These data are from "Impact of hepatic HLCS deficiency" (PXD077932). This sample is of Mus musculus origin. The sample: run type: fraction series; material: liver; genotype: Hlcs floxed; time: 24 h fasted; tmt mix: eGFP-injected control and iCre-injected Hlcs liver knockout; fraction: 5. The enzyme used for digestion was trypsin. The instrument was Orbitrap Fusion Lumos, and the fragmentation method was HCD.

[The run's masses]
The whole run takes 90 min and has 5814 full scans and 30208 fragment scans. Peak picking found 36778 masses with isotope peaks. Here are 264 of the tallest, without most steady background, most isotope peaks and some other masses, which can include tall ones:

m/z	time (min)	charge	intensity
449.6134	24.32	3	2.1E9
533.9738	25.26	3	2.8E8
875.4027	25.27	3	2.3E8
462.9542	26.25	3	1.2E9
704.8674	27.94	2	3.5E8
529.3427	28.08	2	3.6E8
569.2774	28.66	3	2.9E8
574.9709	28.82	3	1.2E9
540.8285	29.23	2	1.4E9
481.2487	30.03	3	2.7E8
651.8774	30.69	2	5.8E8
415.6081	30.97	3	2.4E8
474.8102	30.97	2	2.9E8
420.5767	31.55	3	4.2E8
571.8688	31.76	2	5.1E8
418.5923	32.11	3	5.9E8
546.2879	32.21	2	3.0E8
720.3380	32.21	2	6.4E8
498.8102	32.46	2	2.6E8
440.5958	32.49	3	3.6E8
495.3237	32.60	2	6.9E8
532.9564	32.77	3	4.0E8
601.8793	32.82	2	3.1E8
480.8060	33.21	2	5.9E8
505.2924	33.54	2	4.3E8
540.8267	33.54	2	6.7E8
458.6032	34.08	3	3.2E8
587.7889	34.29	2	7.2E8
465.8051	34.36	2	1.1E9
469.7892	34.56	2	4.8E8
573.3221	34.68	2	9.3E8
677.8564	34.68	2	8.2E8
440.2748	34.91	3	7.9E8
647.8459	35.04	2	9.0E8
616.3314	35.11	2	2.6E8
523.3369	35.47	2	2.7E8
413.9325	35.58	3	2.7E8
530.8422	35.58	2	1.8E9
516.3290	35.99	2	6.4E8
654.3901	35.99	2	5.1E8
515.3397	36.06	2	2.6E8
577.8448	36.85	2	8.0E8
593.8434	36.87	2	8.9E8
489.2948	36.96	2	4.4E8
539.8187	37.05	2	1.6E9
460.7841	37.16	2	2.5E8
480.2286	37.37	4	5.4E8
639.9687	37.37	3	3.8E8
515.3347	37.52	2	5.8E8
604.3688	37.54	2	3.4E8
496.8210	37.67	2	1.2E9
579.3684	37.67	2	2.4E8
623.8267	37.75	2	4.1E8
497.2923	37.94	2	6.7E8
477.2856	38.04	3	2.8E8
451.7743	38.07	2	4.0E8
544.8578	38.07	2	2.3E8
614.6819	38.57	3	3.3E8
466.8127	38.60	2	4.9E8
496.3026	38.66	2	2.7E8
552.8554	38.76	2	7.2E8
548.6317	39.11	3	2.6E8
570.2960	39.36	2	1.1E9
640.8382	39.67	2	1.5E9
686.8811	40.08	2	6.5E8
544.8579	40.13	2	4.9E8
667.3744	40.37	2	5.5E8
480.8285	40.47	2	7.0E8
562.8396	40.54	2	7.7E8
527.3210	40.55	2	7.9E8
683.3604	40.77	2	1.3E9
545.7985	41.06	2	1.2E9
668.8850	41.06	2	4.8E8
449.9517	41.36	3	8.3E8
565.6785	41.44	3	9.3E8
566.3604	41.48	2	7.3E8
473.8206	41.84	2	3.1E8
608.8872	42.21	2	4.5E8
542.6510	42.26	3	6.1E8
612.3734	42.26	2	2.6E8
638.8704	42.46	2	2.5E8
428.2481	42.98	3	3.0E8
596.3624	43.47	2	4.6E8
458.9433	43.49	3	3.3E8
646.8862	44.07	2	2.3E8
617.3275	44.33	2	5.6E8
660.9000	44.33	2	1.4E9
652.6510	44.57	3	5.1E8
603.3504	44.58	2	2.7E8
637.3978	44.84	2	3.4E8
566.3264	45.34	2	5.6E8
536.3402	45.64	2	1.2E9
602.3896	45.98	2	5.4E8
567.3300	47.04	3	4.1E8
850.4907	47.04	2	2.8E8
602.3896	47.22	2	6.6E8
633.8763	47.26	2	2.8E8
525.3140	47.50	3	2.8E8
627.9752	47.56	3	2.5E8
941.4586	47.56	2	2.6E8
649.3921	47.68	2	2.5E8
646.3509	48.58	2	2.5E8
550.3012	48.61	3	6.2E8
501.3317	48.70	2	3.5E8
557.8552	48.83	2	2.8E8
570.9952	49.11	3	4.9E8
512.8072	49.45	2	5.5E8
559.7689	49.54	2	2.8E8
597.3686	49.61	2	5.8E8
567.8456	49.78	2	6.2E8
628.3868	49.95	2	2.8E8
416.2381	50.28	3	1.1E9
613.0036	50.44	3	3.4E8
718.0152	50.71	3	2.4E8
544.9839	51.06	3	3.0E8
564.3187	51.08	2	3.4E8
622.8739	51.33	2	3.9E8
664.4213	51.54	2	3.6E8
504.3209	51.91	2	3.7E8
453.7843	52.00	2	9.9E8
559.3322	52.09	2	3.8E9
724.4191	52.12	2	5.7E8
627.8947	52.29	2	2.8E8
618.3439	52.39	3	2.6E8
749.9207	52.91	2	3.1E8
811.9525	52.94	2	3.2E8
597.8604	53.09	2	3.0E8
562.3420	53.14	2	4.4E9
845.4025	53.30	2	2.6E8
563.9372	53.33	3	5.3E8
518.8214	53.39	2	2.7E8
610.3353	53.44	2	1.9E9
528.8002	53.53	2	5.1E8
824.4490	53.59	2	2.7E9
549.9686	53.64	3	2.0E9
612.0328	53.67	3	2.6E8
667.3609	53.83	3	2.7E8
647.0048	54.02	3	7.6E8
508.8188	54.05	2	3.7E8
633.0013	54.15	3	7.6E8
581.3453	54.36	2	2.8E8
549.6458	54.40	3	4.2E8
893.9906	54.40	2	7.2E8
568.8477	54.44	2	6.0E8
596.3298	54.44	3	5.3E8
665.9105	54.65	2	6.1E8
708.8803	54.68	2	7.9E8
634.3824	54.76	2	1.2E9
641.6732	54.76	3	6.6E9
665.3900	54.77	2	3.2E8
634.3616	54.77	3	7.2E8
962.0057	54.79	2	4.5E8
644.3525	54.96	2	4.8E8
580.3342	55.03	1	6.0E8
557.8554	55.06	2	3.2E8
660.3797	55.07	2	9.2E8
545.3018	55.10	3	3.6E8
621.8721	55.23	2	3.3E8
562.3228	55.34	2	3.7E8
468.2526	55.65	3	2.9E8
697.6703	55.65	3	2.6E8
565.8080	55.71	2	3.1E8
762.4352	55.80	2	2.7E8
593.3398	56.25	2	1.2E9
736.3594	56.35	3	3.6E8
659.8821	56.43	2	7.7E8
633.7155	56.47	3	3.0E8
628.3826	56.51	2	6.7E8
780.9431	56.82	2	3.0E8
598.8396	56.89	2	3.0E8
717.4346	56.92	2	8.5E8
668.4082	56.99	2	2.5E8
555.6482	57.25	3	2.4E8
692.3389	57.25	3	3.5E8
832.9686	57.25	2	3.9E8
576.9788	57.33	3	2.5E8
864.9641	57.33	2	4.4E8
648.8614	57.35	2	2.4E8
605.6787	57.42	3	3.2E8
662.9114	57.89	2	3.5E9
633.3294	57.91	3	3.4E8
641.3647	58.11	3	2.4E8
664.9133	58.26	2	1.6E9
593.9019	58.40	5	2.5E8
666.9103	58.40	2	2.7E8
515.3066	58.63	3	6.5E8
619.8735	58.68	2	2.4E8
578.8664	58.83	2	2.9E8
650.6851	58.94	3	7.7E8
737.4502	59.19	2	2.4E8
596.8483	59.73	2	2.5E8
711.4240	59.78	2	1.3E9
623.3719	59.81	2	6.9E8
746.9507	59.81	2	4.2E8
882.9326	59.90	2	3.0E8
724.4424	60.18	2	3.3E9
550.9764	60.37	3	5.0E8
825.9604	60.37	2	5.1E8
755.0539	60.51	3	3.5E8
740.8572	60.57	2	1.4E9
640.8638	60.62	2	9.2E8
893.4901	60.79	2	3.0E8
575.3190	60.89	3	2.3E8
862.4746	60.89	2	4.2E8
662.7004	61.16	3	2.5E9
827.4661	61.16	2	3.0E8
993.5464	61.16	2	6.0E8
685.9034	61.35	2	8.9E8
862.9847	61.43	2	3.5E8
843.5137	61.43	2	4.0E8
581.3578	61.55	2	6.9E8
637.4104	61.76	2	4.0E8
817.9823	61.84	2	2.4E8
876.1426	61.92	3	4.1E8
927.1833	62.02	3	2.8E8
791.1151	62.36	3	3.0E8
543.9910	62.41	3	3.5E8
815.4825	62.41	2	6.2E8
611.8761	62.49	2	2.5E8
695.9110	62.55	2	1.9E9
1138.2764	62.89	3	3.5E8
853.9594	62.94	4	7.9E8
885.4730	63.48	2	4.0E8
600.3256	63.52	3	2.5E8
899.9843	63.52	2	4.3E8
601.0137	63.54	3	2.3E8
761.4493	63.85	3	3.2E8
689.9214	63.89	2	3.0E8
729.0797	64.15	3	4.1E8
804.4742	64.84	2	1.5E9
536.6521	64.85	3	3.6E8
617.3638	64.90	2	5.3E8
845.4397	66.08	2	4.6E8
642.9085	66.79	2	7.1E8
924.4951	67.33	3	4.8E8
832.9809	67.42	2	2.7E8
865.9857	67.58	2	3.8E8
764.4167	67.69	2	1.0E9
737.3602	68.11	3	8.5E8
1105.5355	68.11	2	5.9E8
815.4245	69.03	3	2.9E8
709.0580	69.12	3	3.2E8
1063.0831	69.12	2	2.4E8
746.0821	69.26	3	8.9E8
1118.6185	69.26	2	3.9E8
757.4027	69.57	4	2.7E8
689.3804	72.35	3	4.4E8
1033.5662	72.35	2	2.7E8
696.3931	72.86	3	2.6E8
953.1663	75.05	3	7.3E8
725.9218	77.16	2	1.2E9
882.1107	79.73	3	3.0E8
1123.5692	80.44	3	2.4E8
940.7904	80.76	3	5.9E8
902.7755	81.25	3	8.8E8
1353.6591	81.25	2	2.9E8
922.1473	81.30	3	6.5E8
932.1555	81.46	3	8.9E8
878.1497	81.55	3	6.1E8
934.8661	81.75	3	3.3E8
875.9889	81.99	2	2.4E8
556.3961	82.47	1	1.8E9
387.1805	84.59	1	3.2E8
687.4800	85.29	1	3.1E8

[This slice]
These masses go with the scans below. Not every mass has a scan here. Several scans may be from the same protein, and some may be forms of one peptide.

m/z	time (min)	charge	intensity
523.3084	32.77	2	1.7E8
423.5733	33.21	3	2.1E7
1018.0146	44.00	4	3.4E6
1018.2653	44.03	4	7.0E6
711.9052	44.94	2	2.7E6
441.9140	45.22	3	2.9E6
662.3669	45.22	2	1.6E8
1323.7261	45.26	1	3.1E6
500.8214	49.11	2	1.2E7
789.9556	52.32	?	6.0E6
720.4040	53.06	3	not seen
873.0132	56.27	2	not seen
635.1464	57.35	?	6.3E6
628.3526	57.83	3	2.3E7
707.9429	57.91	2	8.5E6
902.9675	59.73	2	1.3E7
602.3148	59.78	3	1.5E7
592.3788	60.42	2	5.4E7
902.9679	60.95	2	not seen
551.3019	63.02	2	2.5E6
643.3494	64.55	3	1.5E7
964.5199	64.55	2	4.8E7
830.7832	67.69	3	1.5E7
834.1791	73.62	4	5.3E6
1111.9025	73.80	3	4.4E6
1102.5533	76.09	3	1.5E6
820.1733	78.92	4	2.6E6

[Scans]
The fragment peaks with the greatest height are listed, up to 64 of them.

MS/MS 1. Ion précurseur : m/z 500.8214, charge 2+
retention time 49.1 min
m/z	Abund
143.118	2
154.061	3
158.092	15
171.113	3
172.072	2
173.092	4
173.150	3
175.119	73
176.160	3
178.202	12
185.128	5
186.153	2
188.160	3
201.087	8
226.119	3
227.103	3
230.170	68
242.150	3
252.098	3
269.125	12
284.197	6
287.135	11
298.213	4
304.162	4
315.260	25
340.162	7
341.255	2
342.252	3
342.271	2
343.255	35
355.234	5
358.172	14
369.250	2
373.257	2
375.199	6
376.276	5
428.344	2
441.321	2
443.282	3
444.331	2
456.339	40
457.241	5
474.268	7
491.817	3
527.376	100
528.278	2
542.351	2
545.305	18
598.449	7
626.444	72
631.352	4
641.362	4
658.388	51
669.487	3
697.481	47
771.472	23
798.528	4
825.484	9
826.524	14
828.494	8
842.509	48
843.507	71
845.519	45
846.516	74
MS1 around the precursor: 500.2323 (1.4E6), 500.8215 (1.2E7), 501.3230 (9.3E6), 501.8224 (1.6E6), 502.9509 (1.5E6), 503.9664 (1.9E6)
Assignment: (+229.16)-ILAVAER (good); alternatively (+229.16)-LLAVAER (speculative)
From: Tyrosine aminotransferase (Tat, Q8QZR1) (or a close relative)
Fragment ions (top candidate): 527.376 = b3 | 175.119 = y1 | 626.444 = b4 | 230.170 = intact tag | 658.388 = y6 | 697.481 = b5 | 456.339 = b2 | 343.255 = b1 | 315.260 = a1 | 545.305 = y5 | 158.092 = y1-NH3 | 826.524 = b6 | 358.172 = y3-NH3 | 287.135 = y2-NH3 | 201.087 = internal-AE | 598.449 = a4 | 474.268 = y4 | 375.199 = y3 | 284.197 = internal-LAV | 355.234 = internal-LAVA | 185.128 = internal-LA | 457.241 = y4-NH3 | 798.528 = a6 | 304.162 = y2 | 173.092 = internal-AE-CO | 641.362 = y6-NH3 | 242.150 = internal-AVA | 491.817 = precursor-H2O^2 | 669.487 = a5 | 171.113 = internal-AV | 428.344 = a2 | 528.278 = y5-NH3 | 143.118 = internal-AV-CO

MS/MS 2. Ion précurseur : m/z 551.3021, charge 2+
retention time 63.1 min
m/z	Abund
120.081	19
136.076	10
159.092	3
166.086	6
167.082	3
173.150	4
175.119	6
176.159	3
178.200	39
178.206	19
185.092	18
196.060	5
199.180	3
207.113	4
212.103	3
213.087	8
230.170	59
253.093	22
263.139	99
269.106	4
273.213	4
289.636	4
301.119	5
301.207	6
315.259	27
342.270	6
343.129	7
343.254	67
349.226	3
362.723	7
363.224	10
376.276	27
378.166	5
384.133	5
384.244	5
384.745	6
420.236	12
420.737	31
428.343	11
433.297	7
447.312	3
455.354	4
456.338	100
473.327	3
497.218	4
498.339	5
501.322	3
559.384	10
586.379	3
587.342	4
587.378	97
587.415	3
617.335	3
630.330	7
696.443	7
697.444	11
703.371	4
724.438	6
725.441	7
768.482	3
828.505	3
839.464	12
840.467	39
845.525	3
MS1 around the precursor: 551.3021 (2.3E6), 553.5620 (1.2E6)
Assignment: (+229.16)-IIMHDPF (good)
From: Phosphoenolpyruvate carboxykinase, cytosolic [GTP] (Pck1, Q9Z2V4)
Fragment ions: 456.338 = b2 | 263.139 = y2 | 587.378 = b3 | 343.254 = b1 | 230.170 = intact tag | 315.259 = a1 | 253.093 = internal-HD | 120.081 = immonium F | 185.092 = internal-DP-CO | 839.464 = b5 | 420.236 = b5^2 | 428.343 = a2 | 559.384 = a3 | 213.087 = internal-DP | 362.723 = b4^2 | 696.443 = a4 | 724.438 = b4 | 166.086 = y1 | 384.133 = internal-MHD | 378.166 = y3 | 269.106 = internal-MH | 497.218 = y4-H2O

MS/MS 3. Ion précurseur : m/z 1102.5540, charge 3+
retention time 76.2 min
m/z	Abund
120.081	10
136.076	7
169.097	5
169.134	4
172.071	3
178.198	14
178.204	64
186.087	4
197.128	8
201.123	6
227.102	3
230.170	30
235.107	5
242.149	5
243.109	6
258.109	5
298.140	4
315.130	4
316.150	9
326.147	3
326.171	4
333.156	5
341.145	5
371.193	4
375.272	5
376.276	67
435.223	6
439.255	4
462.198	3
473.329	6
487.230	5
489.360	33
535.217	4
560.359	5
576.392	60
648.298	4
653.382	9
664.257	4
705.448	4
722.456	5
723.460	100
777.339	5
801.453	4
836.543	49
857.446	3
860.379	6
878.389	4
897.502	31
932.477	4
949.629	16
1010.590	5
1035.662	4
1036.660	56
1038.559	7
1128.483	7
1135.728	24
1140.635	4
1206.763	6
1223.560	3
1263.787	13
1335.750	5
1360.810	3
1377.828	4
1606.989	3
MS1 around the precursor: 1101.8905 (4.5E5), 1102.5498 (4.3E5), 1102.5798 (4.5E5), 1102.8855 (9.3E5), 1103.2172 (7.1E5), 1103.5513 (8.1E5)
Assignment: LSDFGQETSYIEDNSNQNGAVSLIFSLK(+229.16) (firm)
From: Phenylalanine-4-hydroxylase (Pah, P16331)
Fragment ions: 723.460 = y4 | 376.276 = y1 | 576.392 = y3 | 1036.660 = y7 | 836.543 = y5 | 489.360 = y2 | 230.170 = intact tag | 1135.728 = y8 | 949.629 = y6 | 1263.787 = y10 | 120.081 = immonium F | 316.150 = b3 | 136.076 = immonium Y | 1128.483 = b10 | 243.109 = internal-NQ | 860.379 = b8-H2O | 201.123 = b2 | 1206.763 = y9 | 258.109 = internal-QE | 333.156 = internal-FGQ | 235.107 = internal-FS | 777.339 = b7 | 878.389 = b8 | 315.130 = internal-GQE | 648.298 = b6 | 1377.828 = y11 | 186.087 = internal-GQ | 705.448 = y4-H2O | 298.140 = b3-H2O | 462.198 = internal-FGQE | 172.071 = internal-NG | 1223.560 = b11-H2O | 1360.810 = y11-NH3

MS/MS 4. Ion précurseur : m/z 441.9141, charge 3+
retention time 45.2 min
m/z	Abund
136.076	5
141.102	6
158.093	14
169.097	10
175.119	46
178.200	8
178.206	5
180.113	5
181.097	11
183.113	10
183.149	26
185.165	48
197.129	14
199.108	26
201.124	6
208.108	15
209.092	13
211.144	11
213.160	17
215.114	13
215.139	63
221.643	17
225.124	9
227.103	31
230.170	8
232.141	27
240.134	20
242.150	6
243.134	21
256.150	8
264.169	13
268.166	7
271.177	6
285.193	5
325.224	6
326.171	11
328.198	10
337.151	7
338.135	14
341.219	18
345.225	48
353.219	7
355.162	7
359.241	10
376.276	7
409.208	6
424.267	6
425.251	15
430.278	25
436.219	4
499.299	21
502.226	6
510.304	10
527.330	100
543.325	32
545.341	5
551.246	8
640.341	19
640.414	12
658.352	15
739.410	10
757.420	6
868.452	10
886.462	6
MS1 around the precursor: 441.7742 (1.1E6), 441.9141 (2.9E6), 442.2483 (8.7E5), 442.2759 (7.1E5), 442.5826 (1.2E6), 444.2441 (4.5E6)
Assignment: VIQPEVDTPLGR (firm)
From: Carboxylesterase 3B (Ces3b, Q8VCU1)
Fragment ions: 185.165 = a2 | 345.225 = y3 | 175.119 = y1 | 543.325 = y5 | 232.141 = y2 | 640.341 = y6-H2O | 341.219 = b3 | 213.160 = b2 | 221.643 = y4^2 | 425.251 = y4-NH3 | 658.352 = y6 | 158.093 = y1-NH3 | 215.114 = y2-NH3 | 326.171 = internal-PEV | 328.198 = y3-NH3 | 739.410 = y7-H2O | 868.452 = y8-H2O | 337.151 = internal-QPE-H2O | 355.162 = internal-QPE | 268.166 = internal-PLG | 424.267 = y4-H2O | 757.420 = y7 | 886.462 = y8

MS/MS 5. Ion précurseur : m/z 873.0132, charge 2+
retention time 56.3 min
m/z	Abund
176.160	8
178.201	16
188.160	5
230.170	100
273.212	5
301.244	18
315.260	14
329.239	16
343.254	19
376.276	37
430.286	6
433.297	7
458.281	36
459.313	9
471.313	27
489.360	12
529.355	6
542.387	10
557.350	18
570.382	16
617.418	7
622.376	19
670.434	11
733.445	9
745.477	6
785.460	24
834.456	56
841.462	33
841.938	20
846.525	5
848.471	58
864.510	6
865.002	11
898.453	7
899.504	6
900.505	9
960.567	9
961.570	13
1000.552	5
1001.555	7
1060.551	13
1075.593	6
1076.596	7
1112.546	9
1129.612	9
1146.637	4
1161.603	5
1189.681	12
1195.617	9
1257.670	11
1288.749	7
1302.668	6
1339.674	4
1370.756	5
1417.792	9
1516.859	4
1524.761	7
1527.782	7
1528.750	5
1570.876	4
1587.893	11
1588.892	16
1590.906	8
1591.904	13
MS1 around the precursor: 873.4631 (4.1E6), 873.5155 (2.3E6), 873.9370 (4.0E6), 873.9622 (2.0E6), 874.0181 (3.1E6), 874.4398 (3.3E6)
Assignment: (+229.16)-VEVLDNTQQLK(+229.16) (firm)
From: Phenylalanine-4-hydroxylase (Pah, P16331)
Fragment ions: 230.170 = intact tag | 376.276 = y1 | 458.281 = b2 | 785.460 = b5 | 557.350 = b3 | 301.244 = a1 | 329.239 = b1 | 489.360 = y2 | 670.434 = b4 | 960.567 = y6 | 617.418 = y3 | 1076.596 = y7 13C | 745.477 = y4 | 899.504 = b6 | 1075.593 = y7 | 430.286 = a2 | 529.355 = a3 | 846.525 = y5 | 1000.552 = b7
Likely co-fragmented peptide: (+229.16)-IQVYDPDYM(+15.99)K(+229.16) (2+), giving 471.313 = b2 | 570.382 = b3 | 733.445 = b4 | 848.471 = b5 | 898.453 = y5 | 1060.551 = b7

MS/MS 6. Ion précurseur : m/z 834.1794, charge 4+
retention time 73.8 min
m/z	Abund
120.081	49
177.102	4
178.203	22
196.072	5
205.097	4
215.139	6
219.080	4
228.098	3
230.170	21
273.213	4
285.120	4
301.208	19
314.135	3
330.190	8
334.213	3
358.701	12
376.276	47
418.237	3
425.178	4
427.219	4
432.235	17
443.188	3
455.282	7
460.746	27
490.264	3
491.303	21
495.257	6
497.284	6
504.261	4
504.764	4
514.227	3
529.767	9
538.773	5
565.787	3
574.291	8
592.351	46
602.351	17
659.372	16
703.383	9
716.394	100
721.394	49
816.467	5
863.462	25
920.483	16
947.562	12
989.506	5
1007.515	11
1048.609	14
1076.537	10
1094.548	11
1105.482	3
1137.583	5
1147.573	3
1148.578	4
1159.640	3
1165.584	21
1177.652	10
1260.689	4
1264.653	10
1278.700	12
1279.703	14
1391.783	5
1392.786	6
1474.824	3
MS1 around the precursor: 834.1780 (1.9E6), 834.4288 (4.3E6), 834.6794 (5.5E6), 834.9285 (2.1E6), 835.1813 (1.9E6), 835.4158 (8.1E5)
Assignment: (+229.16)-APGFGGFGSSAVSGGSTAAM(+15.99)ITETIIETDK(+229.16) (firm)
From: Coatomer subunit delta (Arcn1, Q5XJY5)
Fragment ions: 716.394 = b6 | 120.081 = immonium F | 721.394 = y4 | 376.276 = y1 | 592.351 = y3 | 863.462 = b7 | 1165.584 = b11 | 230.170 = intact tag | 491.303 = y2 | 301.208 = b1 | 602.351 = b4 | 920.483 = b8 | 659.372 = b5 | 1048.609 = y7 | 1279.703 = y9 13C | 1278.700 = y9 | 947.562 = y6 | 1094.548 = b10 | 1007.515 = b9 | 1076.537 = b10-H2O | 1177.652 = y8 | 1264.653 = b12 | 703.383 = y4-H2O | 455.282 = b3 | 1392.786 = y10 13C | 215.139 = internal-IT | 1391.783 = y10 | 816.467 = y5-H2O | 1137.583 = a11 | 989.506 = b9-H2O | 273.213 = a1 | 219.080 = internal-AM(+15.99) | 1148.578 = b11-H2O 13C | 177.102 = internal-GF-CO | 1260.689 = y9-H2O | 205.097 = internal-GF | 1159.640 = y8-H2O | 1147.573 = b11-H2O | 1474.824 = y11-CH4SO

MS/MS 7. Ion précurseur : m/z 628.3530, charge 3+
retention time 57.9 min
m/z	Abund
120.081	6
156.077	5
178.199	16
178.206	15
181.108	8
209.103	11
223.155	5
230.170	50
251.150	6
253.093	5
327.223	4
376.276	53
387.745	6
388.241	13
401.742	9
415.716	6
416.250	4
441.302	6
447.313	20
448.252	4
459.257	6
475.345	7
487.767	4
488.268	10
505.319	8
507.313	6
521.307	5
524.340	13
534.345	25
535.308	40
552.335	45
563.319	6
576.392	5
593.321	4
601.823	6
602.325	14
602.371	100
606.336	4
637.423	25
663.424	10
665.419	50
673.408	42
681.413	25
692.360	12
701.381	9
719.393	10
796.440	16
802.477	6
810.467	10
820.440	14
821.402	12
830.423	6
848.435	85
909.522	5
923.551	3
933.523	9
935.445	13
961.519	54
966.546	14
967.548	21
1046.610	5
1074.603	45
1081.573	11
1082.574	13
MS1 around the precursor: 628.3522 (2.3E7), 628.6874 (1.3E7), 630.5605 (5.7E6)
Assignment: (+229.16)-PPQLHN(+0.98)GLDFSAK(+229.16) (firm)
From: Phosphoenolpyruvate carboxykinase, cytosolic [GTP] (Pck1, Q9Z2V4)
Fragment ions: 376.276 = y1 | 230.170 = intact tag | 665.419 = b4 | 552.335 = b3 | 535.308 = b3-NH3 | 534.345 = y3 | 681.413 = y4 | 637.423 = a4 | 447.313 = y2 | 796.440 = y5 | 966.546 = y7 | 1082.574 = y8 13C | 524.340 = a3 | 1081.573 = y8 | 401.742 = b5^2 | 120.081 = immonium F | 601.823 = b9^2 | 459.257 = b6^2 | 802.477 = b5 | 909.522 = y6 | 487.767 = b7^2 | 327.223 = b1

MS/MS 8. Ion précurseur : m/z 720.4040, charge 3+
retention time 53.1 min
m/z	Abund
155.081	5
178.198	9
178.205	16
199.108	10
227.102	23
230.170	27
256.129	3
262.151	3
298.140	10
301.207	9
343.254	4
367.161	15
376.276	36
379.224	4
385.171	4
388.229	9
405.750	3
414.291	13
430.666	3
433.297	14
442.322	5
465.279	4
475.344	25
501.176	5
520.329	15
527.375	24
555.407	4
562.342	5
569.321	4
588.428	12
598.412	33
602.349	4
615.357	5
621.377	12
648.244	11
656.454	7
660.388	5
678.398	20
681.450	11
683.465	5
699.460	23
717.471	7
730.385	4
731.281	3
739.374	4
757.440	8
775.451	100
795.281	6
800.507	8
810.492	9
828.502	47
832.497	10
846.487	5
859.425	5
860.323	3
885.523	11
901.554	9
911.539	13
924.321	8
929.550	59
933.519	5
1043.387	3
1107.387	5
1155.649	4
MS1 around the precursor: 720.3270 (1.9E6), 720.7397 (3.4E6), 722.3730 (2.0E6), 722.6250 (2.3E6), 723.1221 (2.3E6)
Assignment: (+229.16)-ALLATETPEASAPGTSGK(+229.16) (firm)
From: Ribosomal L1 domain-containing protein 1 (Rsl1d1, Q8BVY0)
Fragment ions: 775.451 = y6 | 929.550 = b7 | 828.502 = b6 | 376.276 = y1 | 598.412 = b4 | 230.170 = intact tag | 527.375 = b3 | 699.460 = b5 | 227.102 = internal-PE | 678.398 = y5 | 520.329 = y3 | 433.297 = y2 | 414.291 = b2 | 911.539 = b7-H2O | 621.377 = y4 | 681.450 = b5-H2O | 199.108 = internal-TP | 298.140 = internal-PEA | 810.492 = b6-H2O | 901.554 = a7 | 301.207 = b1 | 388.229 = y6^2 | 800.507 = a6 | 757.440 = y6-H2O | 846.487 = y7 | 660.388 = y5-H2O | 933.519 = y8 | 155.081 = internal-PG | 1155.649 = b9 | 379.224 = y6-H2O^2 | 385.171 = internal-PEAS | 256.129 = internal-SAP

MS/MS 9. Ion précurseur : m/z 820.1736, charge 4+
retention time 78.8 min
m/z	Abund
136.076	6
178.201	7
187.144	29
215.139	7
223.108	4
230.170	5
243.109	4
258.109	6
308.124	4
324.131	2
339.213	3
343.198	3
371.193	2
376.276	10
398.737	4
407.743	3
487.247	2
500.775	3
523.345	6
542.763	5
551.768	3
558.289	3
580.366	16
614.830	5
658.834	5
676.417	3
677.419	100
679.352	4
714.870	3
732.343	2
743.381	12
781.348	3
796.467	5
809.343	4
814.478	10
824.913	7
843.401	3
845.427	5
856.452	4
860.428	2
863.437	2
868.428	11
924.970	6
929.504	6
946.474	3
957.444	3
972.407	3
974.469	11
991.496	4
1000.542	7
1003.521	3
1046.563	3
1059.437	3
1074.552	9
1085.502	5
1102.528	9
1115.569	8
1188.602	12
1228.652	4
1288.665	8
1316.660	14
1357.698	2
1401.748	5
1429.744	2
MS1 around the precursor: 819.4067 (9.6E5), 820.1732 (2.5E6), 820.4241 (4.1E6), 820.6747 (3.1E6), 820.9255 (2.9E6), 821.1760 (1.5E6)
Assignment: TIQELDRFANQILSYGAELDADHPGFK(+229.16) (firm)
From: Phenylalanine-4-hydroxylase (Pah, P16331)
Fragment ions: 677.419 = y4 | 187.144 = a2 | 580.366 = y3 | 1316.660 = b11 | 743.381 = y12^2 | 1188.602 = b10 | 868.428 = y14^2 | 814.478 = y5 | 376.276 = y1 | 1074.552 = b9 | 1115.569 = y8 | 1288.665 = a11 | 824.913 = y13^2 | 1000.542 = y7 | 215.139 = b2 | 523.345 = y2 | 924.970 = y15^2 | 929.504 = y6 | 258.109 = internal-QE | 136.076 = immonium Y | 1401.748 = a12 | 614.830 = y9^2 | 658.834 = b11^2 | 230.170 = intact tag | 679.352 = y10^2 | 308.124 = internal-SYG | 1228.652 = y9 | 856.452 = b7 | 243.109 = internal-NQ | 339.213 = y4^2 | 1046.563 = a9 | 343.198 = b3 | 558.289 = y8^2 | 714.870 = y11^2 | 500.775 = y7^2 | 407.743 = y5^2 | 1003.521 = b8 | 1429.744 = b12 | 324.131 = internal-ADH | 1357.698 = y10 | 371.193 = internal-IQE

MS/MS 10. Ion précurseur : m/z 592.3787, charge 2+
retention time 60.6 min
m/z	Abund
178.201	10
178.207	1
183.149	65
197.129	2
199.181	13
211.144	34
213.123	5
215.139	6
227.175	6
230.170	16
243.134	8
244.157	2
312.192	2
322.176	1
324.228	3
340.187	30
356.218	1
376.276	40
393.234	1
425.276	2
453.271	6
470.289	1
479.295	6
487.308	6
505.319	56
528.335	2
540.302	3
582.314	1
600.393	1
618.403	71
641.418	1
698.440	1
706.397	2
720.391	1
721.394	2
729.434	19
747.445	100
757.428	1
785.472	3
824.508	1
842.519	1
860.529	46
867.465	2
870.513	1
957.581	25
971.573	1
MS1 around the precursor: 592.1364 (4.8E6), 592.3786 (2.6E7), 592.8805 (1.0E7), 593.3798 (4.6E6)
Assignment: LLPLELEK(+229.16) (firm)
From: Phenylalanine-4-hydroxylase (Pah, P16331)
Fragment ions: 747.445 = y4 | 618.403 = y3 | 183.149 = internal-LP-CO | 505.319 = y2 | 860.529 = y5 | 376.276 = y1 | 211.144 = internal-LP | 340.187 = internal-PLE | 957.581 = y6 | 729.434 = y4-H2O | 230.170 = intact tag | 199.181 = a2 | 243.134 = internal-LE | 479.295 = y6^2 | 453.271 = internal-LPLE | 215.139 = internal-LE-CO | 227.175 = b2 | 487.308 = y2-H2O | 324.228 = b3 | 582.314 = internal-PLELE | 322.176 = internal-PLE-H2O | 470.289 = y6-H2O^2 | 356.218 = internal-LEL | 842.519 = y5-H2O | 600.393 = y3-H2O

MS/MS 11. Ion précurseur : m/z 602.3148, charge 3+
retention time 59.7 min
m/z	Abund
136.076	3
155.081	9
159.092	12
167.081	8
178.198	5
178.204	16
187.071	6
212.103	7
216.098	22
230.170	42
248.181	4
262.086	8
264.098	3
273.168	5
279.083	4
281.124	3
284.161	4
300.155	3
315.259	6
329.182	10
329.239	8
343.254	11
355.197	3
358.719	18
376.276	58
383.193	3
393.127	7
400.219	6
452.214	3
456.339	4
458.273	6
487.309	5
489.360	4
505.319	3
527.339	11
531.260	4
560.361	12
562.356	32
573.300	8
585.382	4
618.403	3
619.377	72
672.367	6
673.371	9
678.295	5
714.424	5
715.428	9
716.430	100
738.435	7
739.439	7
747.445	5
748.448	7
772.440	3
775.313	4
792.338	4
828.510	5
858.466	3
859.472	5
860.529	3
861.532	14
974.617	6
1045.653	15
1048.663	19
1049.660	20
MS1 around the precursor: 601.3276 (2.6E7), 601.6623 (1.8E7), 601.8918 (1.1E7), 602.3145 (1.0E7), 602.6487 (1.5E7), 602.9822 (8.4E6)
Assignment: TNLAMM(+15.99)NPSLPGWK(+229.16) (good); alternatively TNLAM(+15.99)MNPSLPGWK(+229.16) (speculative)
From: Phosphoenolpyruvate carboxykinase, cytosolic [GTP] (Pck1, Q9Z2V4)
Fragment ions (top candidate): 716.430 = y4 | 619.377 = y3 | 376.276 = y1 | 230.170 = intact tag | 562.356 = y2 | 216.098 = b2 | 358.719 = y4^2 | 159.092 = immonium W | 329.182 = b3 | 155.081 = internal-PG | 262.086 = internal-M(+15.99)N | 393.127 = internal-MM(+15.99)N | 212.103 = internal-NP | 400.219 = b4 | 273.168 = y2-NH3^2 | 678.295 = b6 | 792.338 = b7 | 775.313 = b7-NH3 | 531.260 = b5 | 279.083 = internal-MM(+15.99) | 355.197 = internal-SLPG | 383.193 = b4-NH3

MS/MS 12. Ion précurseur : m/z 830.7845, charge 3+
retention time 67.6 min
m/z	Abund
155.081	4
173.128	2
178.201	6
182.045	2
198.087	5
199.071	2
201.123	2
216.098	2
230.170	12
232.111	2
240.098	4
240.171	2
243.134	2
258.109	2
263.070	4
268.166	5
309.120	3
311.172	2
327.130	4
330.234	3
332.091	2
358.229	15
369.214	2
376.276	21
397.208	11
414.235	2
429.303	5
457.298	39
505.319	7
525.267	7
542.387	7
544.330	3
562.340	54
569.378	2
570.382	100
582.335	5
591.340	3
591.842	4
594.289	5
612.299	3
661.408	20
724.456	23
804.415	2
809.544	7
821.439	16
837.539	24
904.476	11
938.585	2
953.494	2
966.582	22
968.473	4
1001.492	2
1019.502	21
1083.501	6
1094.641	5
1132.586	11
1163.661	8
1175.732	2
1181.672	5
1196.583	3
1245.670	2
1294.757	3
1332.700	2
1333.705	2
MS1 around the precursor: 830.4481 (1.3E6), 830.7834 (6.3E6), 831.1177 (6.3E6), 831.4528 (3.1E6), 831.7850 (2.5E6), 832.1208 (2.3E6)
Assignment: (+229.16)-QVIPGLEQSLLDM(+15.99)C(+57.02)VGEK(+229.16) (firm)
From: Peptidyl-prolyl cis-trans isomerase FKBP11 (Fkbp11, Q9D1M7)
Fragment ions: 570.382 = b3 | 562.340 = y3 | 457.298 = b2 | 837.539 = b6 | 724.456 = b5 | 966.582 = b7 | 376.276 = y1 | 1019.502 = y7-CH4SO | 661.408 = y4 | 821.439 = y5 | 358.229 = b1 | 230.170 = intact tag | 904.476 = y6-CH4SO | 397.208 = internal-PGLE | 1132.586 = y8-CH4SO | 1163.661 = b9-H2O | 505.319 = y2 | 525.267 = internal-PGLEQ | 542.387 = a3 | 809.544 = a6 | 1083.501 = y7 | 1181.672 = b9 | 1094.641 = b8 | 268.166 = internal-IPG | 198.087 = internal-QS-H2O | 429.303 = a2 | 240.098 = internal-EQ-H2O | 968.473 = y6 | 155.081 = internal-PG | 263.070 = internal-DM(+15.99) | 1196.583 = y8 | 612.299 = internal-PGLEQS | 544.330 = y3-H2O | 1294.757 = b10 | 330.234 = a1 | 216.098 = internal-QS | 1245.670 = precursor^2 | 938.585 = a7 | 1333.705 = y10-CH4SO 13C | 804.415 = y5-NH3 | 1332.700 = y10-CH4SO | 258.109 = internal-EQ | 173.128 = internal-SL-CO | 243.134 = internal-LE | 201.123 = internal-SL

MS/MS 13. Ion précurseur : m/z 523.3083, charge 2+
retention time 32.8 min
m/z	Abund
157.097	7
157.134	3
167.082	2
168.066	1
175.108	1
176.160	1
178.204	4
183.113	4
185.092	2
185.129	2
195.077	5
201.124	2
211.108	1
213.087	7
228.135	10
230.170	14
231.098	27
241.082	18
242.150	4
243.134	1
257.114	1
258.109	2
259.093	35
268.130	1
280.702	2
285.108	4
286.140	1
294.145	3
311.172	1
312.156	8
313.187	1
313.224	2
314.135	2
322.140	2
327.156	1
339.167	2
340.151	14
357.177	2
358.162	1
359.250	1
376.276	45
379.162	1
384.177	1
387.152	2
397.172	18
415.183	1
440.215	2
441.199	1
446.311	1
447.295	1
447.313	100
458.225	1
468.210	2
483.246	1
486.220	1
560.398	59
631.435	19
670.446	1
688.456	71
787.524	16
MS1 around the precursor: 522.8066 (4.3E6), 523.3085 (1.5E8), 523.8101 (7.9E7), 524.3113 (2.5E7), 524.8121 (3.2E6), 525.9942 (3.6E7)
Assignment: EEVGALAK(+229.16) (firm)
From: Phenylalanine-4-hydroxylase (Pah, P16331)
Fragment ions: 447.313 = y2 | 688.456 = y5 | 560.398 = y3 | 376.276 = y1 | 259.093 = b2 | 231.098 = a2 | 631.435 = y4 | 397.172 = b4-H2O | 241.082 = b2-H2O | 787.524 = y6 | 340.151 = b3-H2O | 230.170 = intact tag | 228.135 = internal-VGA | 157.097 = internal-VG | 242.150 = internal-GAL | 157.134 = internal-AL-CO | 468.210 = b5-H2O | 185.129 = internal-AL | 357.177 = internal-EVGA | 458.225 = a5 | 313.187 = internal-GALA | 486.220 = b5 | 358.162 = b3 | 286.140 = internal-EVG | 359.250 = y1-NH3 | 268.130 = internal-EVG-H2O | 415.183 = b4

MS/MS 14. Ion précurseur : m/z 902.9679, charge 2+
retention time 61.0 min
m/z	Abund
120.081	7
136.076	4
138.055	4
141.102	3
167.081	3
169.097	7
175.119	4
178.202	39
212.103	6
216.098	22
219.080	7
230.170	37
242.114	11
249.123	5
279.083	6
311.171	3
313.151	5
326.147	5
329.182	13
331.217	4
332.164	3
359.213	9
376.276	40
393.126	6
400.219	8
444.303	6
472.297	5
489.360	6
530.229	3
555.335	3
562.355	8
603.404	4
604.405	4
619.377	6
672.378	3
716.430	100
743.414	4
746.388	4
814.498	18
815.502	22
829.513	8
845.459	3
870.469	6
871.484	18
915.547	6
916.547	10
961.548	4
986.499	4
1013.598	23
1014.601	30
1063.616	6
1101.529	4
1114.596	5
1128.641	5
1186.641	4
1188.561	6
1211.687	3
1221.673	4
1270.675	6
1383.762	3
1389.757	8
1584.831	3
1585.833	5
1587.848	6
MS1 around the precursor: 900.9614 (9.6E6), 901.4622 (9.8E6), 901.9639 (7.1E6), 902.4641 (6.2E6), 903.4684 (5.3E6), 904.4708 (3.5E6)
Same neutral mass as scan 11, in a different charge state. A modification may sit on another residue here, which would move the fragments between the two sites. Recurring here: scan 11's b2, b3, b4, y1, y2, y3 and y4.
Assignment: TNLAM(+15.99)MNPSLPGWK(+229.16) (fair); alternatively TNLAMM(+15.99)NPSLPGWK(+229.16) (speculative)
From: Phosphoenolpyruvate carboxykinase, cytosolic [GTP] (Pck1, Q9Z2V4)
Fragment ions (top candidate): 716.430 = y4 | 376.276 = y1 | 230.170 = intact tag | 1014.601 = y7 13C | 1013.598 = y7 | 216.098 = b2 | 329.182 = b3 | 916.547 = y6 | 829.513 = y5 | 400.219 = b4 | 562.355 = y2 | 619.377 = y3 | 393.126 = internal-M(+15.99)MN | 332.164 = internal-LAM(+15.99) | 311.171 = b3-H2O | 530.229 = b5-NH3

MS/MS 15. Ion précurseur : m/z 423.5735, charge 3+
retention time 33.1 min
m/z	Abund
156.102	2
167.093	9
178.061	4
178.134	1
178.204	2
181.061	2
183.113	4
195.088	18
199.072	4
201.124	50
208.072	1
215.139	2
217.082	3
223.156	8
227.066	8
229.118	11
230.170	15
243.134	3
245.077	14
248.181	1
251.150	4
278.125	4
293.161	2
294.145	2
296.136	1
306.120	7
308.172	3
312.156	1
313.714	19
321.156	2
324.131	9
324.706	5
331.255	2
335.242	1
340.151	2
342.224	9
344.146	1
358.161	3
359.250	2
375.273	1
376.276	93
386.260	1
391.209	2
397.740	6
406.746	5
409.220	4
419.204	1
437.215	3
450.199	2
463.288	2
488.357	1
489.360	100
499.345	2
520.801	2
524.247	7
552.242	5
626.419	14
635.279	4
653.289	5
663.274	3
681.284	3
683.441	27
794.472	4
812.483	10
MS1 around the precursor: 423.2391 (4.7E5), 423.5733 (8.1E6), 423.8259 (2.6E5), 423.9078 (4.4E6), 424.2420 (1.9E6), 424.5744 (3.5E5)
Assignment: none found

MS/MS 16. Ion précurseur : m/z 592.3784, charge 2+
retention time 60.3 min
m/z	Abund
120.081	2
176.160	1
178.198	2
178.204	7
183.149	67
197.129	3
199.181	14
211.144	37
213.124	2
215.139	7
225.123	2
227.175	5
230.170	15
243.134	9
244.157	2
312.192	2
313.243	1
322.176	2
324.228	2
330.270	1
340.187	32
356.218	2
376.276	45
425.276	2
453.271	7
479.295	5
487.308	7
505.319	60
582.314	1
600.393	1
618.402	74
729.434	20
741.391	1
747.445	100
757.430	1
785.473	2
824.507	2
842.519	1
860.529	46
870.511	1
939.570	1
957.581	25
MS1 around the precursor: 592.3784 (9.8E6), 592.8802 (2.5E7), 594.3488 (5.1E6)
Same precursor as scan 10 and at about the same time. Shared peaks include scan 10's b3, y1, y2, y3, y4, y5, y6 and y6^2.
Assignment: LLPLELEK(+229.16) (firm)
From: Phenylalanine-4-hydroxylase (Pah, P16331)
Fragment ions: 747.445 = y4 | 618.402 = y3 | 183.149 = internal-LP-CO | 505.319 = y2 | 860.529 = y5 | 376.276 = y1 | 211.144 = internal-LP | 340.187 = internal-PLE | 957.581 = y6 | 729.434 = y4-H2O | 230.170 = intact tag | 199.181 = a2 | 243.134 = internal-LE | 453.271 = internal-LPLE | 487.308 = y2-H2O | 215.139 = internal-LE-CO | 227.175 = b2 | 479.295 = y6^2 | 324.228 = b3 | 356.218 = internal-LEL | 322.176 = internal-PLE-H2O | 225.123 = internal-LE-H2O | 600.393 = y3-H2O | 582.314 = internal-PLELE | 842.519 = y5-H2O | 939.570 = y6-H2O

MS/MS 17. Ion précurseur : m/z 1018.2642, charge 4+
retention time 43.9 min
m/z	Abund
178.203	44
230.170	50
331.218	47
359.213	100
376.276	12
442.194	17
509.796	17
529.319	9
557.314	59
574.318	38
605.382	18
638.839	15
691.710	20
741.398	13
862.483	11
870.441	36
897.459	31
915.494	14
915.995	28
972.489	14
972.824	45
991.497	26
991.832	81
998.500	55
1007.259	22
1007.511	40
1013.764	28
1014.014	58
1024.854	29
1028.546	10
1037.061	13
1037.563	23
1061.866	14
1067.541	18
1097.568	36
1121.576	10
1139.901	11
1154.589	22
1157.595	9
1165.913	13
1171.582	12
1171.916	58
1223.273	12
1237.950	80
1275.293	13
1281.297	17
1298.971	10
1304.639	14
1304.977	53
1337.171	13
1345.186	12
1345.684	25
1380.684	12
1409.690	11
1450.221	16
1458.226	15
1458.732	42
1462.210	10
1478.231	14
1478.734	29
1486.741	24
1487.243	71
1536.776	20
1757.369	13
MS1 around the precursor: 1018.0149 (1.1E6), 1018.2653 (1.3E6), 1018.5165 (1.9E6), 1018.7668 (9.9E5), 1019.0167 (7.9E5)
Assignment: (+229.16)-EPTPSEQVGPEGSGSAAGESRPILTEEERQEQTK(+229.16) with an M+1 precursor (tentative)
From: UBX domain-containing protein 1 (Ubxn1, Q922Y1), if the peptide is right
Fragment ions: 359.213 = b1 | 991.832 = y26^3 13C | 1487.243 = y26^2 13C | 557.314 = b3 | 1014.014 = precursor-NH3^4 13C | 1171.916 = y31^3 13C | 998.500 = b7 | 230.170 = intact tag | 331.218 = a1 | 972.824 = y25^3 13C | 1458.732 = y25^2 13C | 574.318 = y7^2 | 1097.568 = b8 | 870.441 = b6 | 1478.734 = y26-NH3^2 13C | 1013.764 = precursor-NH3^4 | 915.995 = y13^2 13C | 991.497 = y26^3 | 1345.684 = y23^2 13C | 1486.741 = y26^2 | 1037.563 = y15^2 13C | 1154.589 = b9 | 691.710 = y15^3 | 605.382 = y3 | 442.194 = internal-PSEQ | 509.796 = y6^2 | 1458.226 = y25^2 | 638.839 = y8^2 | 915.494 = y13^2 | 972.489 = y25^3 | 1478.231 = y26-NH3^2 | 741.398 = b5 | 1037.061 = y15^2 | 1380.684 = b11 | 1171.582 = y31^3 | 376.276 = y1 | 1345.186 = y23^2 | 862.483 = y5 | 1028.546 = y15-NH3^2 | 1121.576 = y17-NH3^2 | 529.319 = a3

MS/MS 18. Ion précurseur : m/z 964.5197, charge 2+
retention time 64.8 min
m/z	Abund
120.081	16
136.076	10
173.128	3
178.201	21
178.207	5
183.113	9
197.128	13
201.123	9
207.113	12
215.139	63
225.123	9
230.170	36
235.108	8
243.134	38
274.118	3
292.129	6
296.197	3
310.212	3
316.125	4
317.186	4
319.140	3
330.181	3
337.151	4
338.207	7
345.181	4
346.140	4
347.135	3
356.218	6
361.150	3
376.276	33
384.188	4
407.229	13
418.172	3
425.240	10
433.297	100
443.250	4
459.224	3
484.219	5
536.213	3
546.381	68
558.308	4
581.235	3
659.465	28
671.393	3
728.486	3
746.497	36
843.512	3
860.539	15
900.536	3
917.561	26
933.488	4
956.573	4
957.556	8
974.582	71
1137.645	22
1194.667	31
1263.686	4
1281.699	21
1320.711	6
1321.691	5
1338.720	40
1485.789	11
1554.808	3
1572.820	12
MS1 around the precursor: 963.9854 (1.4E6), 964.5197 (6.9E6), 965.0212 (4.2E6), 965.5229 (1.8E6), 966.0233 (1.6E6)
Assignment: EIISFGSGYGGNSLLGK(+229.16) (firm)
From: Phosphoenolpyruvate carboxykinase, cytosolic [GTP] (Pck1, Q9Z2V4)
Fragment ions: 433.297 = y2 | 974.582 = y8 | 546.381 = y3 | 215.139 = a2 | 1338.720 = y12 | 243.134 = b2 | 230.170 = intact tag | 746.497 = y5 | 376.276 = y1 | 1194.667 = y10 | 659.465 = y4 | 917.561 = y7 | 1137.645 = y9 | 1281.699 = y11 | 120.081 = immonium F | 860.539 = y6 | 207.113 = internal-SF-CO | 1572.820 = y14 | 1485.789 = y13 | 425.240 = b4-H2O | 136.076 = immonium Y | 201.123 = internal-IS | 225.123 = b2-H2O | 183.113 = internal-IS-H2O | 235.108 = internal-SF | 957.556 = y8-NH3 | 338.207 = b3-H2O | 356.218 = b3 | 292.129 = internal-SFG | 1320.711 = y12-H2O | 1321.691 = y12-NH3 | 316.125 = internal-GGNS | 1263.686 = y11-H2O | 956.573 = y8-H2O | 443.250 = b4 | 173.128 = internal-IS-CO | 1554.808 = y14-H2O | 843.512 = y6-NH3 | 900.536 = y7-NH3 | 274.118 = internal-SFG-H2O | 728.486 = y5-H2O

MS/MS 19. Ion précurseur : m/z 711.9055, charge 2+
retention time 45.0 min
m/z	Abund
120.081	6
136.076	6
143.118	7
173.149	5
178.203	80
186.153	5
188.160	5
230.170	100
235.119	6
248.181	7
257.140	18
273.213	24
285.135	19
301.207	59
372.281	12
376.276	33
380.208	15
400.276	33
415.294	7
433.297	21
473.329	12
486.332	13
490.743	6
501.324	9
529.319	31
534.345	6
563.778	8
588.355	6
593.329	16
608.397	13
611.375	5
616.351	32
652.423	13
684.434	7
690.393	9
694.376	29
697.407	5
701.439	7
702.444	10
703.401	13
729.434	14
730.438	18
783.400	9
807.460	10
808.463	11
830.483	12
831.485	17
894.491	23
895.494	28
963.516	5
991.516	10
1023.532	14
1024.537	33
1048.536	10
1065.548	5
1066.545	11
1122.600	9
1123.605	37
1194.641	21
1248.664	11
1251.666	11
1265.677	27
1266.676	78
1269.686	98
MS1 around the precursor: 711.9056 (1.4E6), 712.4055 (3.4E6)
Assignment: (+229.16)-AVESLTC(+57.02)GK(+229.16) (firm)
From: Tudor domain-containing protein 7 (Tdrd7, Q8K1H1)
Fragment ions: 230.170 = intact tag | 301.207 = b1 | 376.276 = y1 | 400.276 = b2 | 616.351 = b4 | 529.319 = b3 | 694.376 = y4 | 273.213 = a1 | 894.491 = y6 | 433.297 = y2 | 593.329 = y3 | 729.434 = b5 | 1023.532 = y7 | 830.483 = b6 | 372.281 = a2 | 807.460 = y5 | 501.324 = a3 | 1122.600 = y8 | 701.439 = a5 | 588.355 = a4

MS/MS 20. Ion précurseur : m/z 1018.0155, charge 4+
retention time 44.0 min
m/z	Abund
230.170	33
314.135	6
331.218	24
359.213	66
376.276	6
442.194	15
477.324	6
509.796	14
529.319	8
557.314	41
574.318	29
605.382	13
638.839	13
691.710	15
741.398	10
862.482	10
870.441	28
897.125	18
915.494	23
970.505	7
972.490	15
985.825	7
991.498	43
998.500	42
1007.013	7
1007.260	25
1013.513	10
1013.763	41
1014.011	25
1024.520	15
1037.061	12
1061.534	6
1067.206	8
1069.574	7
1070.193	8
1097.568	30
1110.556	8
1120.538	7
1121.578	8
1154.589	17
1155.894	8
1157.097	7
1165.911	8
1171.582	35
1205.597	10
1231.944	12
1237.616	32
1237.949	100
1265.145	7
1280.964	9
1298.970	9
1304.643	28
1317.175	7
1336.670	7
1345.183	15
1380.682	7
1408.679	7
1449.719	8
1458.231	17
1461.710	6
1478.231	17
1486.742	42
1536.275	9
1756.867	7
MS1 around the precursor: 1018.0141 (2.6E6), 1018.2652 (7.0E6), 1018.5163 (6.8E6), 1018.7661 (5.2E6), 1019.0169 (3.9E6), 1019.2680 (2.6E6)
Assignment: (+229.16)-EPTPSEQVGPEGSGSAAGESRPILTEEERQEQTK(+229.16) (firm)
From: UBX domain-containing protein 1 (Ubxn1, Q922Y1)
Fragment ions: 1237.949 = y33^3 13C | 359.213 = b1 | 991.498 = y26^3 | 998.500 = b7 | 1486.742 = y26^2 | 557.314 = b3 | 1013.763 = precursor-NH3^4 | 1171.582 = y31^3 | 230.170 = intact tag | 1237.616 = y33^3 | 1097.568 = b8 | 574.318 = y7^2 | 870.441 = b6 | 1014.011 = precursor-NH3^4 13C | 331.218 = a1 | 915.494 = y13^2 | 897.125 = y23^3 | 1458.231 = y25^2 | 1154.589 = b9 | 1478.231 = y26-NH3^2 | 1024.520 = y27^3 | 972.490 = y25^3 | 691.710 = y15^3 | 442.194 = internal-PSEQ | 1345.183 = y23^2 | 509.796 = y6^2 | 638.839 = y8^2 | 605.382 = y3 | 1037.061 = y15^2 | 741.398 = b5 | 1013.513 = precursor-H2O^4 | 862.482 = y5 | 1536.275 = y27^2 | 1121.578 = y17-NH3^2 | 1067.206 = y28^3 | 1449.719 = y25-NH3^2 | 529.319 = a3 | 1157.097 = y18-NH3^2 | 1069.574 = a8 | 1380.682 = b11 | 1336.670 = y23-NH3^2 | 1120.538 = b21^2 | 1756.867 = y31^2 | 970.505 = a7 | 314.135 = internal-PSE | 1461.710 = b27^2 | 376.276 = y1 | 477.324 = y2

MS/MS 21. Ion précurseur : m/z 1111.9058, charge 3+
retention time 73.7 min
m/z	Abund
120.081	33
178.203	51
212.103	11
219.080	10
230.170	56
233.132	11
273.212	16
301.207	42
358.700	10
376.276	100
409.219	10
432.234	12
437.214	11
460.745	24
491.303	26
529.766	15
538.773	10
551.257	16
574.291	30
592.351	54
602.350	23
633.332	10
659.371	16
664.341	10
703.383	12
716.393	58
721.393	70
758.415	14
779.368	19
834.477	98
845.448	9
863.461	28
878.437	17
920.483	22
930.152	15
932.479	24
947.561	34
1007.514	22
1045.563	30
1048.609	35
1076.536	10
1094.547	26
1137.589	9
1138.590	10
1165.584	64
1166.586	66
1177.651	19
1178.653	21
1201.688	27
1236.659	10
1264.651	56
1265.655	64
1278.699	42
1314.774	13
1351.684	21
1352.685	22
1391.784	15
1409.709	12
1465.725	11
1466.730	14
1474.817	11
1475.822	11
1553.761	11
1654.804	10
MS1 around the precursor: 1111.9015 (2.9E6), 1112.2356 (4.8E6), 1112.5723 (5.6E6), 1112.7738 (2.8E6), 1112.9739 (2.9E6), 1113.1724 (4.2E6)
Same neutral mass as scan 6, in a different charge state and at about the same time. Recurring here: that scan's y2, y3, y4, y6, y7, y8, y9 and y10.
Assignment: (+229.16)-APGFGGFGSSAVSGGSTAAM(+15.99)ITETIIETDK(+229.16) (firm)
From: Coatomer subunit delta (Arcn1, Q5XJY5)
Fragment ions: 376.276 = y1 | 834.477 = y5 | 721.393 = y4 | 1166.586 = b11 13C | 1265.655 = b12 13C | 1165.584 = b11 | 716.393 = b6 | 230.170 = intact tag | 1264.651 = b12 | 592.351 = y3 | 301.207 = b1 | 1278.699 = y9 | 1048.609 = y7 | 947.561 = y6 | 120.081 = immonium F | 863.461 = b7 | 1094.547 = b10 | 491.303 = y2 | 602.350 = b4 | 920.483 = b8 | 1352.685 = b13 13C | 1007.514 = b9 | 1351.684 = b13 | 1178.653 = y8 13C | 1177.651 = y8 | 659.371 = b5 | 273.212 = a1 | 1391.784 = y10 | 1466.730 = b15 13C | 703.383 = y4-H2O | 1465.725 = b15 | 1475.822 = y11-CH4SO 13C | 1474.817 = y11-CH4SO | 1138.590 = a11 13C | 1076.536 = b10-H2O | 219.080 = internal-AM(+15.99) | 1236.659 = a12 | 845.448 = b7-H2O | 1137.589 = a11

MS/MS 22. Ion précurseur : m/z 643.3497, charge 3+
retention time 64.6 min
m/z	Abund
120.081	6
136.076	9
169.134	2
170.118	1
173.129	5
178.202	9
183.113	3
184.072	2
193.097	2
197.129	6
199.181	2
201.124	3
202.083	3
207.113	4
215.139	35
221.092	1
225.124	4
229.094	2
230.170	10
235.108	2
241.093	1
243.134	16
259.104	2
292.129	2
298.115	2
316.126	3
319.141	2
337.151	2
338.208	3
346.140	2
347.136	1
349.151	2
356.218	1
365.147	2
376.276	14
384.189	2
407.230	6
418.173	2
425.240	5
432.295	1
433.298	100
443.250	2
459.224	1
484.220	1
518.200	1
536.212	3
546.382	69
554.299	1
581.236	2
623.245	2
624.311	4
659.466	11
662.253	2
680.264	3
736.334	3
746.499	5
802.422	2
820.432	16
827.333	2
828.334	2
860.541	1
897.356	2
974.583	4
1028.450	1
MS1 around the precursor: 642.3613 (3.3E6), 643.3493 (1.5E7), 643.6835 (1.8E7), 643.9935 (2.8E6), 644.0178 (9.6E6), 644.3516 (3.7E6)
The same neutral mass as scan 18, at another charge and at about the same time. The peaks in common include scan 18's b4, y1, y2, y3, y4, y5, y6 and y8.
Assignment: EIISFGSGYGGNSLLGK(+229.16) (firm)
From: Phosphoenolpyruvate carboxykinase, cytosolic [GTP] (Pck1, Q9Z2V4)
Fragment ions: 433.298 = y2 | 546.382 = y3 | 215.139 = a2 | 243.134 = b2 | 376.276 = y1 | 659.466 = y4 | 230.170 = intact tag | 136.076 = immonium Y | 120.081 = immonium F | 425.240 = b4-H2O | 746.499 = y5 | 173.129 = internal-IS-CO | 225.124 = b2-H2O | 207.113 = internal-SF-CO | 974.583 = y8 | 201.124 = internal-IS | 316.126 = internal-GGNS | 338.208 = b3-H2O | 183.113 = internal-IS-H2O | 202.083 = internal-NS | 229.094 = internal-GGN | 292.129 = internal-SFG | 193.097 = internal-GY-CO | 184.072 = internal-NS-H2O | 235.108 = internal-SF | 443.250 = b4 | 259.104 = internal-GNS | 349.151 = internal-FGSG | 365.147 = internal-GSGY | 356.218 = b3 | 860.541 = y6 | 221.092 = internal-GY | 241.093 = internal-GNS-H2O

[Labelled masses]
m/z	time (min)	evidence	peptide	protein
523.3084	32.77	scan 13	EEVGALAK(+229.16)	Pah
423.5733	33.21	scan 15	no label	-
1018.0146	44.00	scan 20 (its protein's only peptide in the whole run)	(+229.16)-EPTPSEQVGPEGSGSAAGESRPILTEEERQEQTK(+229.16)	Ubxn1 (rests on one peptide)
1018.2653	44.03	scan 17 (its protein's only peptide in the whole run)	(+229.16)-EPTPSEQVGPEGSGSAAGESRPILTEEERQEQTK(+229.16) with an M+1 precursor (only a guess)	Ubxn1, if the peptide is right (rests on one peptide)
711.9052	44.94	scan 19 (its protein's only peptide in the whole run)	(+229.16)-AVESLTC(+57.02)GK(+229.16)	Tdrd7 (rests on one peptide)
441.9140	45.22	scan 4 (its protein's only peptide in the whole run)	VIQPEVDTPLGR	Ces3b (rests on one peptide)
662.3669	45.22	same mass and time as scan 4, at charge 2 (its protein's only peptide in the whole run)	VIQPEVDTPLGR	Ces3b (rests on one peptide)
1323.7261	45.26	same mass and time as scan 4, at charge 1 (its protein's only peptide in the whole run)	VIQPEVDTPLGR	Ces3b (rests on one peptide)
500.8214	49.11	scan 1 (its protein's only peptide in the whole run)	(+229.16)-ILAVAER	Tat (or a close relative) (rests on one peptide)
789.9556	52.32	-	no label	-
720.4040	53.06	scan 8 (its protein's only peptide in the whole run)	(+229.16)-ALLATETPEASAPGTSGK(+229.16)	Rsl1d1 (rests on one peptide)
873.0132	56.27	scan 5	(+229.16)-VEVLDNTQQLK(+229.16)	Pah
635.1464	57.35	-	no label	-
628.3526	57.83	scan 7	(+229.16)-PPQLHN(+0.98)GLDFSAK(+229.16)	Pck1
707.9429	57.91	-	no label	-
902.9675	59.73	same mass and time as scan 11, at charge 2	TNLAMM(+15.99)NPSLPGWK(+229.16) (site uncertain)	Pck1
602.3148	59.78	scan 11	TNLAMM(+15.99)NPSLPGWK(+229.16) (site uncertain)	Pck1
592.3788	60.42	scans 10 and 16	LLPLELEK(+229.16)	Pah
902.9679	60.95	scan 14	TNLAM(+15.99)MNPSLPGWK(+229.16) (site uncertain)	Pck1
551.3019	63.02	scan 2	(+229.16)-IIMHDPF	Pck1
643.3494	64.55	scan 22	EIISFGSGYGGNSLLGK(+229.16)	Pck1
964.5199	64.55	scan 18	EIISFGSGYGGNSLLGK(+229.16)	Pck1
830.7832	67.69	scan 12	(+229.16)-QVIPGLEQSLLDM(+15.99)C(+57.02)VGEK(+229.16)	Fkbp11
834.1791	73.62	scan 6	(+229.16)-APGFGGFGSSAVSGGSTAAM(+15.99)ITETIIETDK(+229.16)	Arcn1
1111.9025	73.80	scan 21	(+229.16)-APGFGGFGSSAVSGGSTAAM(+15.99)ITETIIETDK(+229.16)	Arcn1
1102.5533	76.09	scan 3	LSDFGQETSYIEDNSNQNGAVSLIFSLK(+229.16)	Pah
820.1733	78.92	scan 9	TIQELDRFANQILSYGAELDADHPGFK(+229.16)	Pah

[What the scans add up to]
- Scans 2, 7, 11, 14, 18 and 22: 4 peptides of Phosphoenolpyruvate carboxykinase, cytosolic [GTP] (Pck1, Q9Z2V4). These scans cover residues 2-14, 227-243, 291-304 and 474-480 of its 622 residues.
- Scans 3, 5, 9, 10, 13 and 16: 5 peptides of Phenylalanine-4-hydroxylase (Pah, P16331). These scans cover residues 15-50, 124-150, 364-371 and 421-431 of its 453 residues.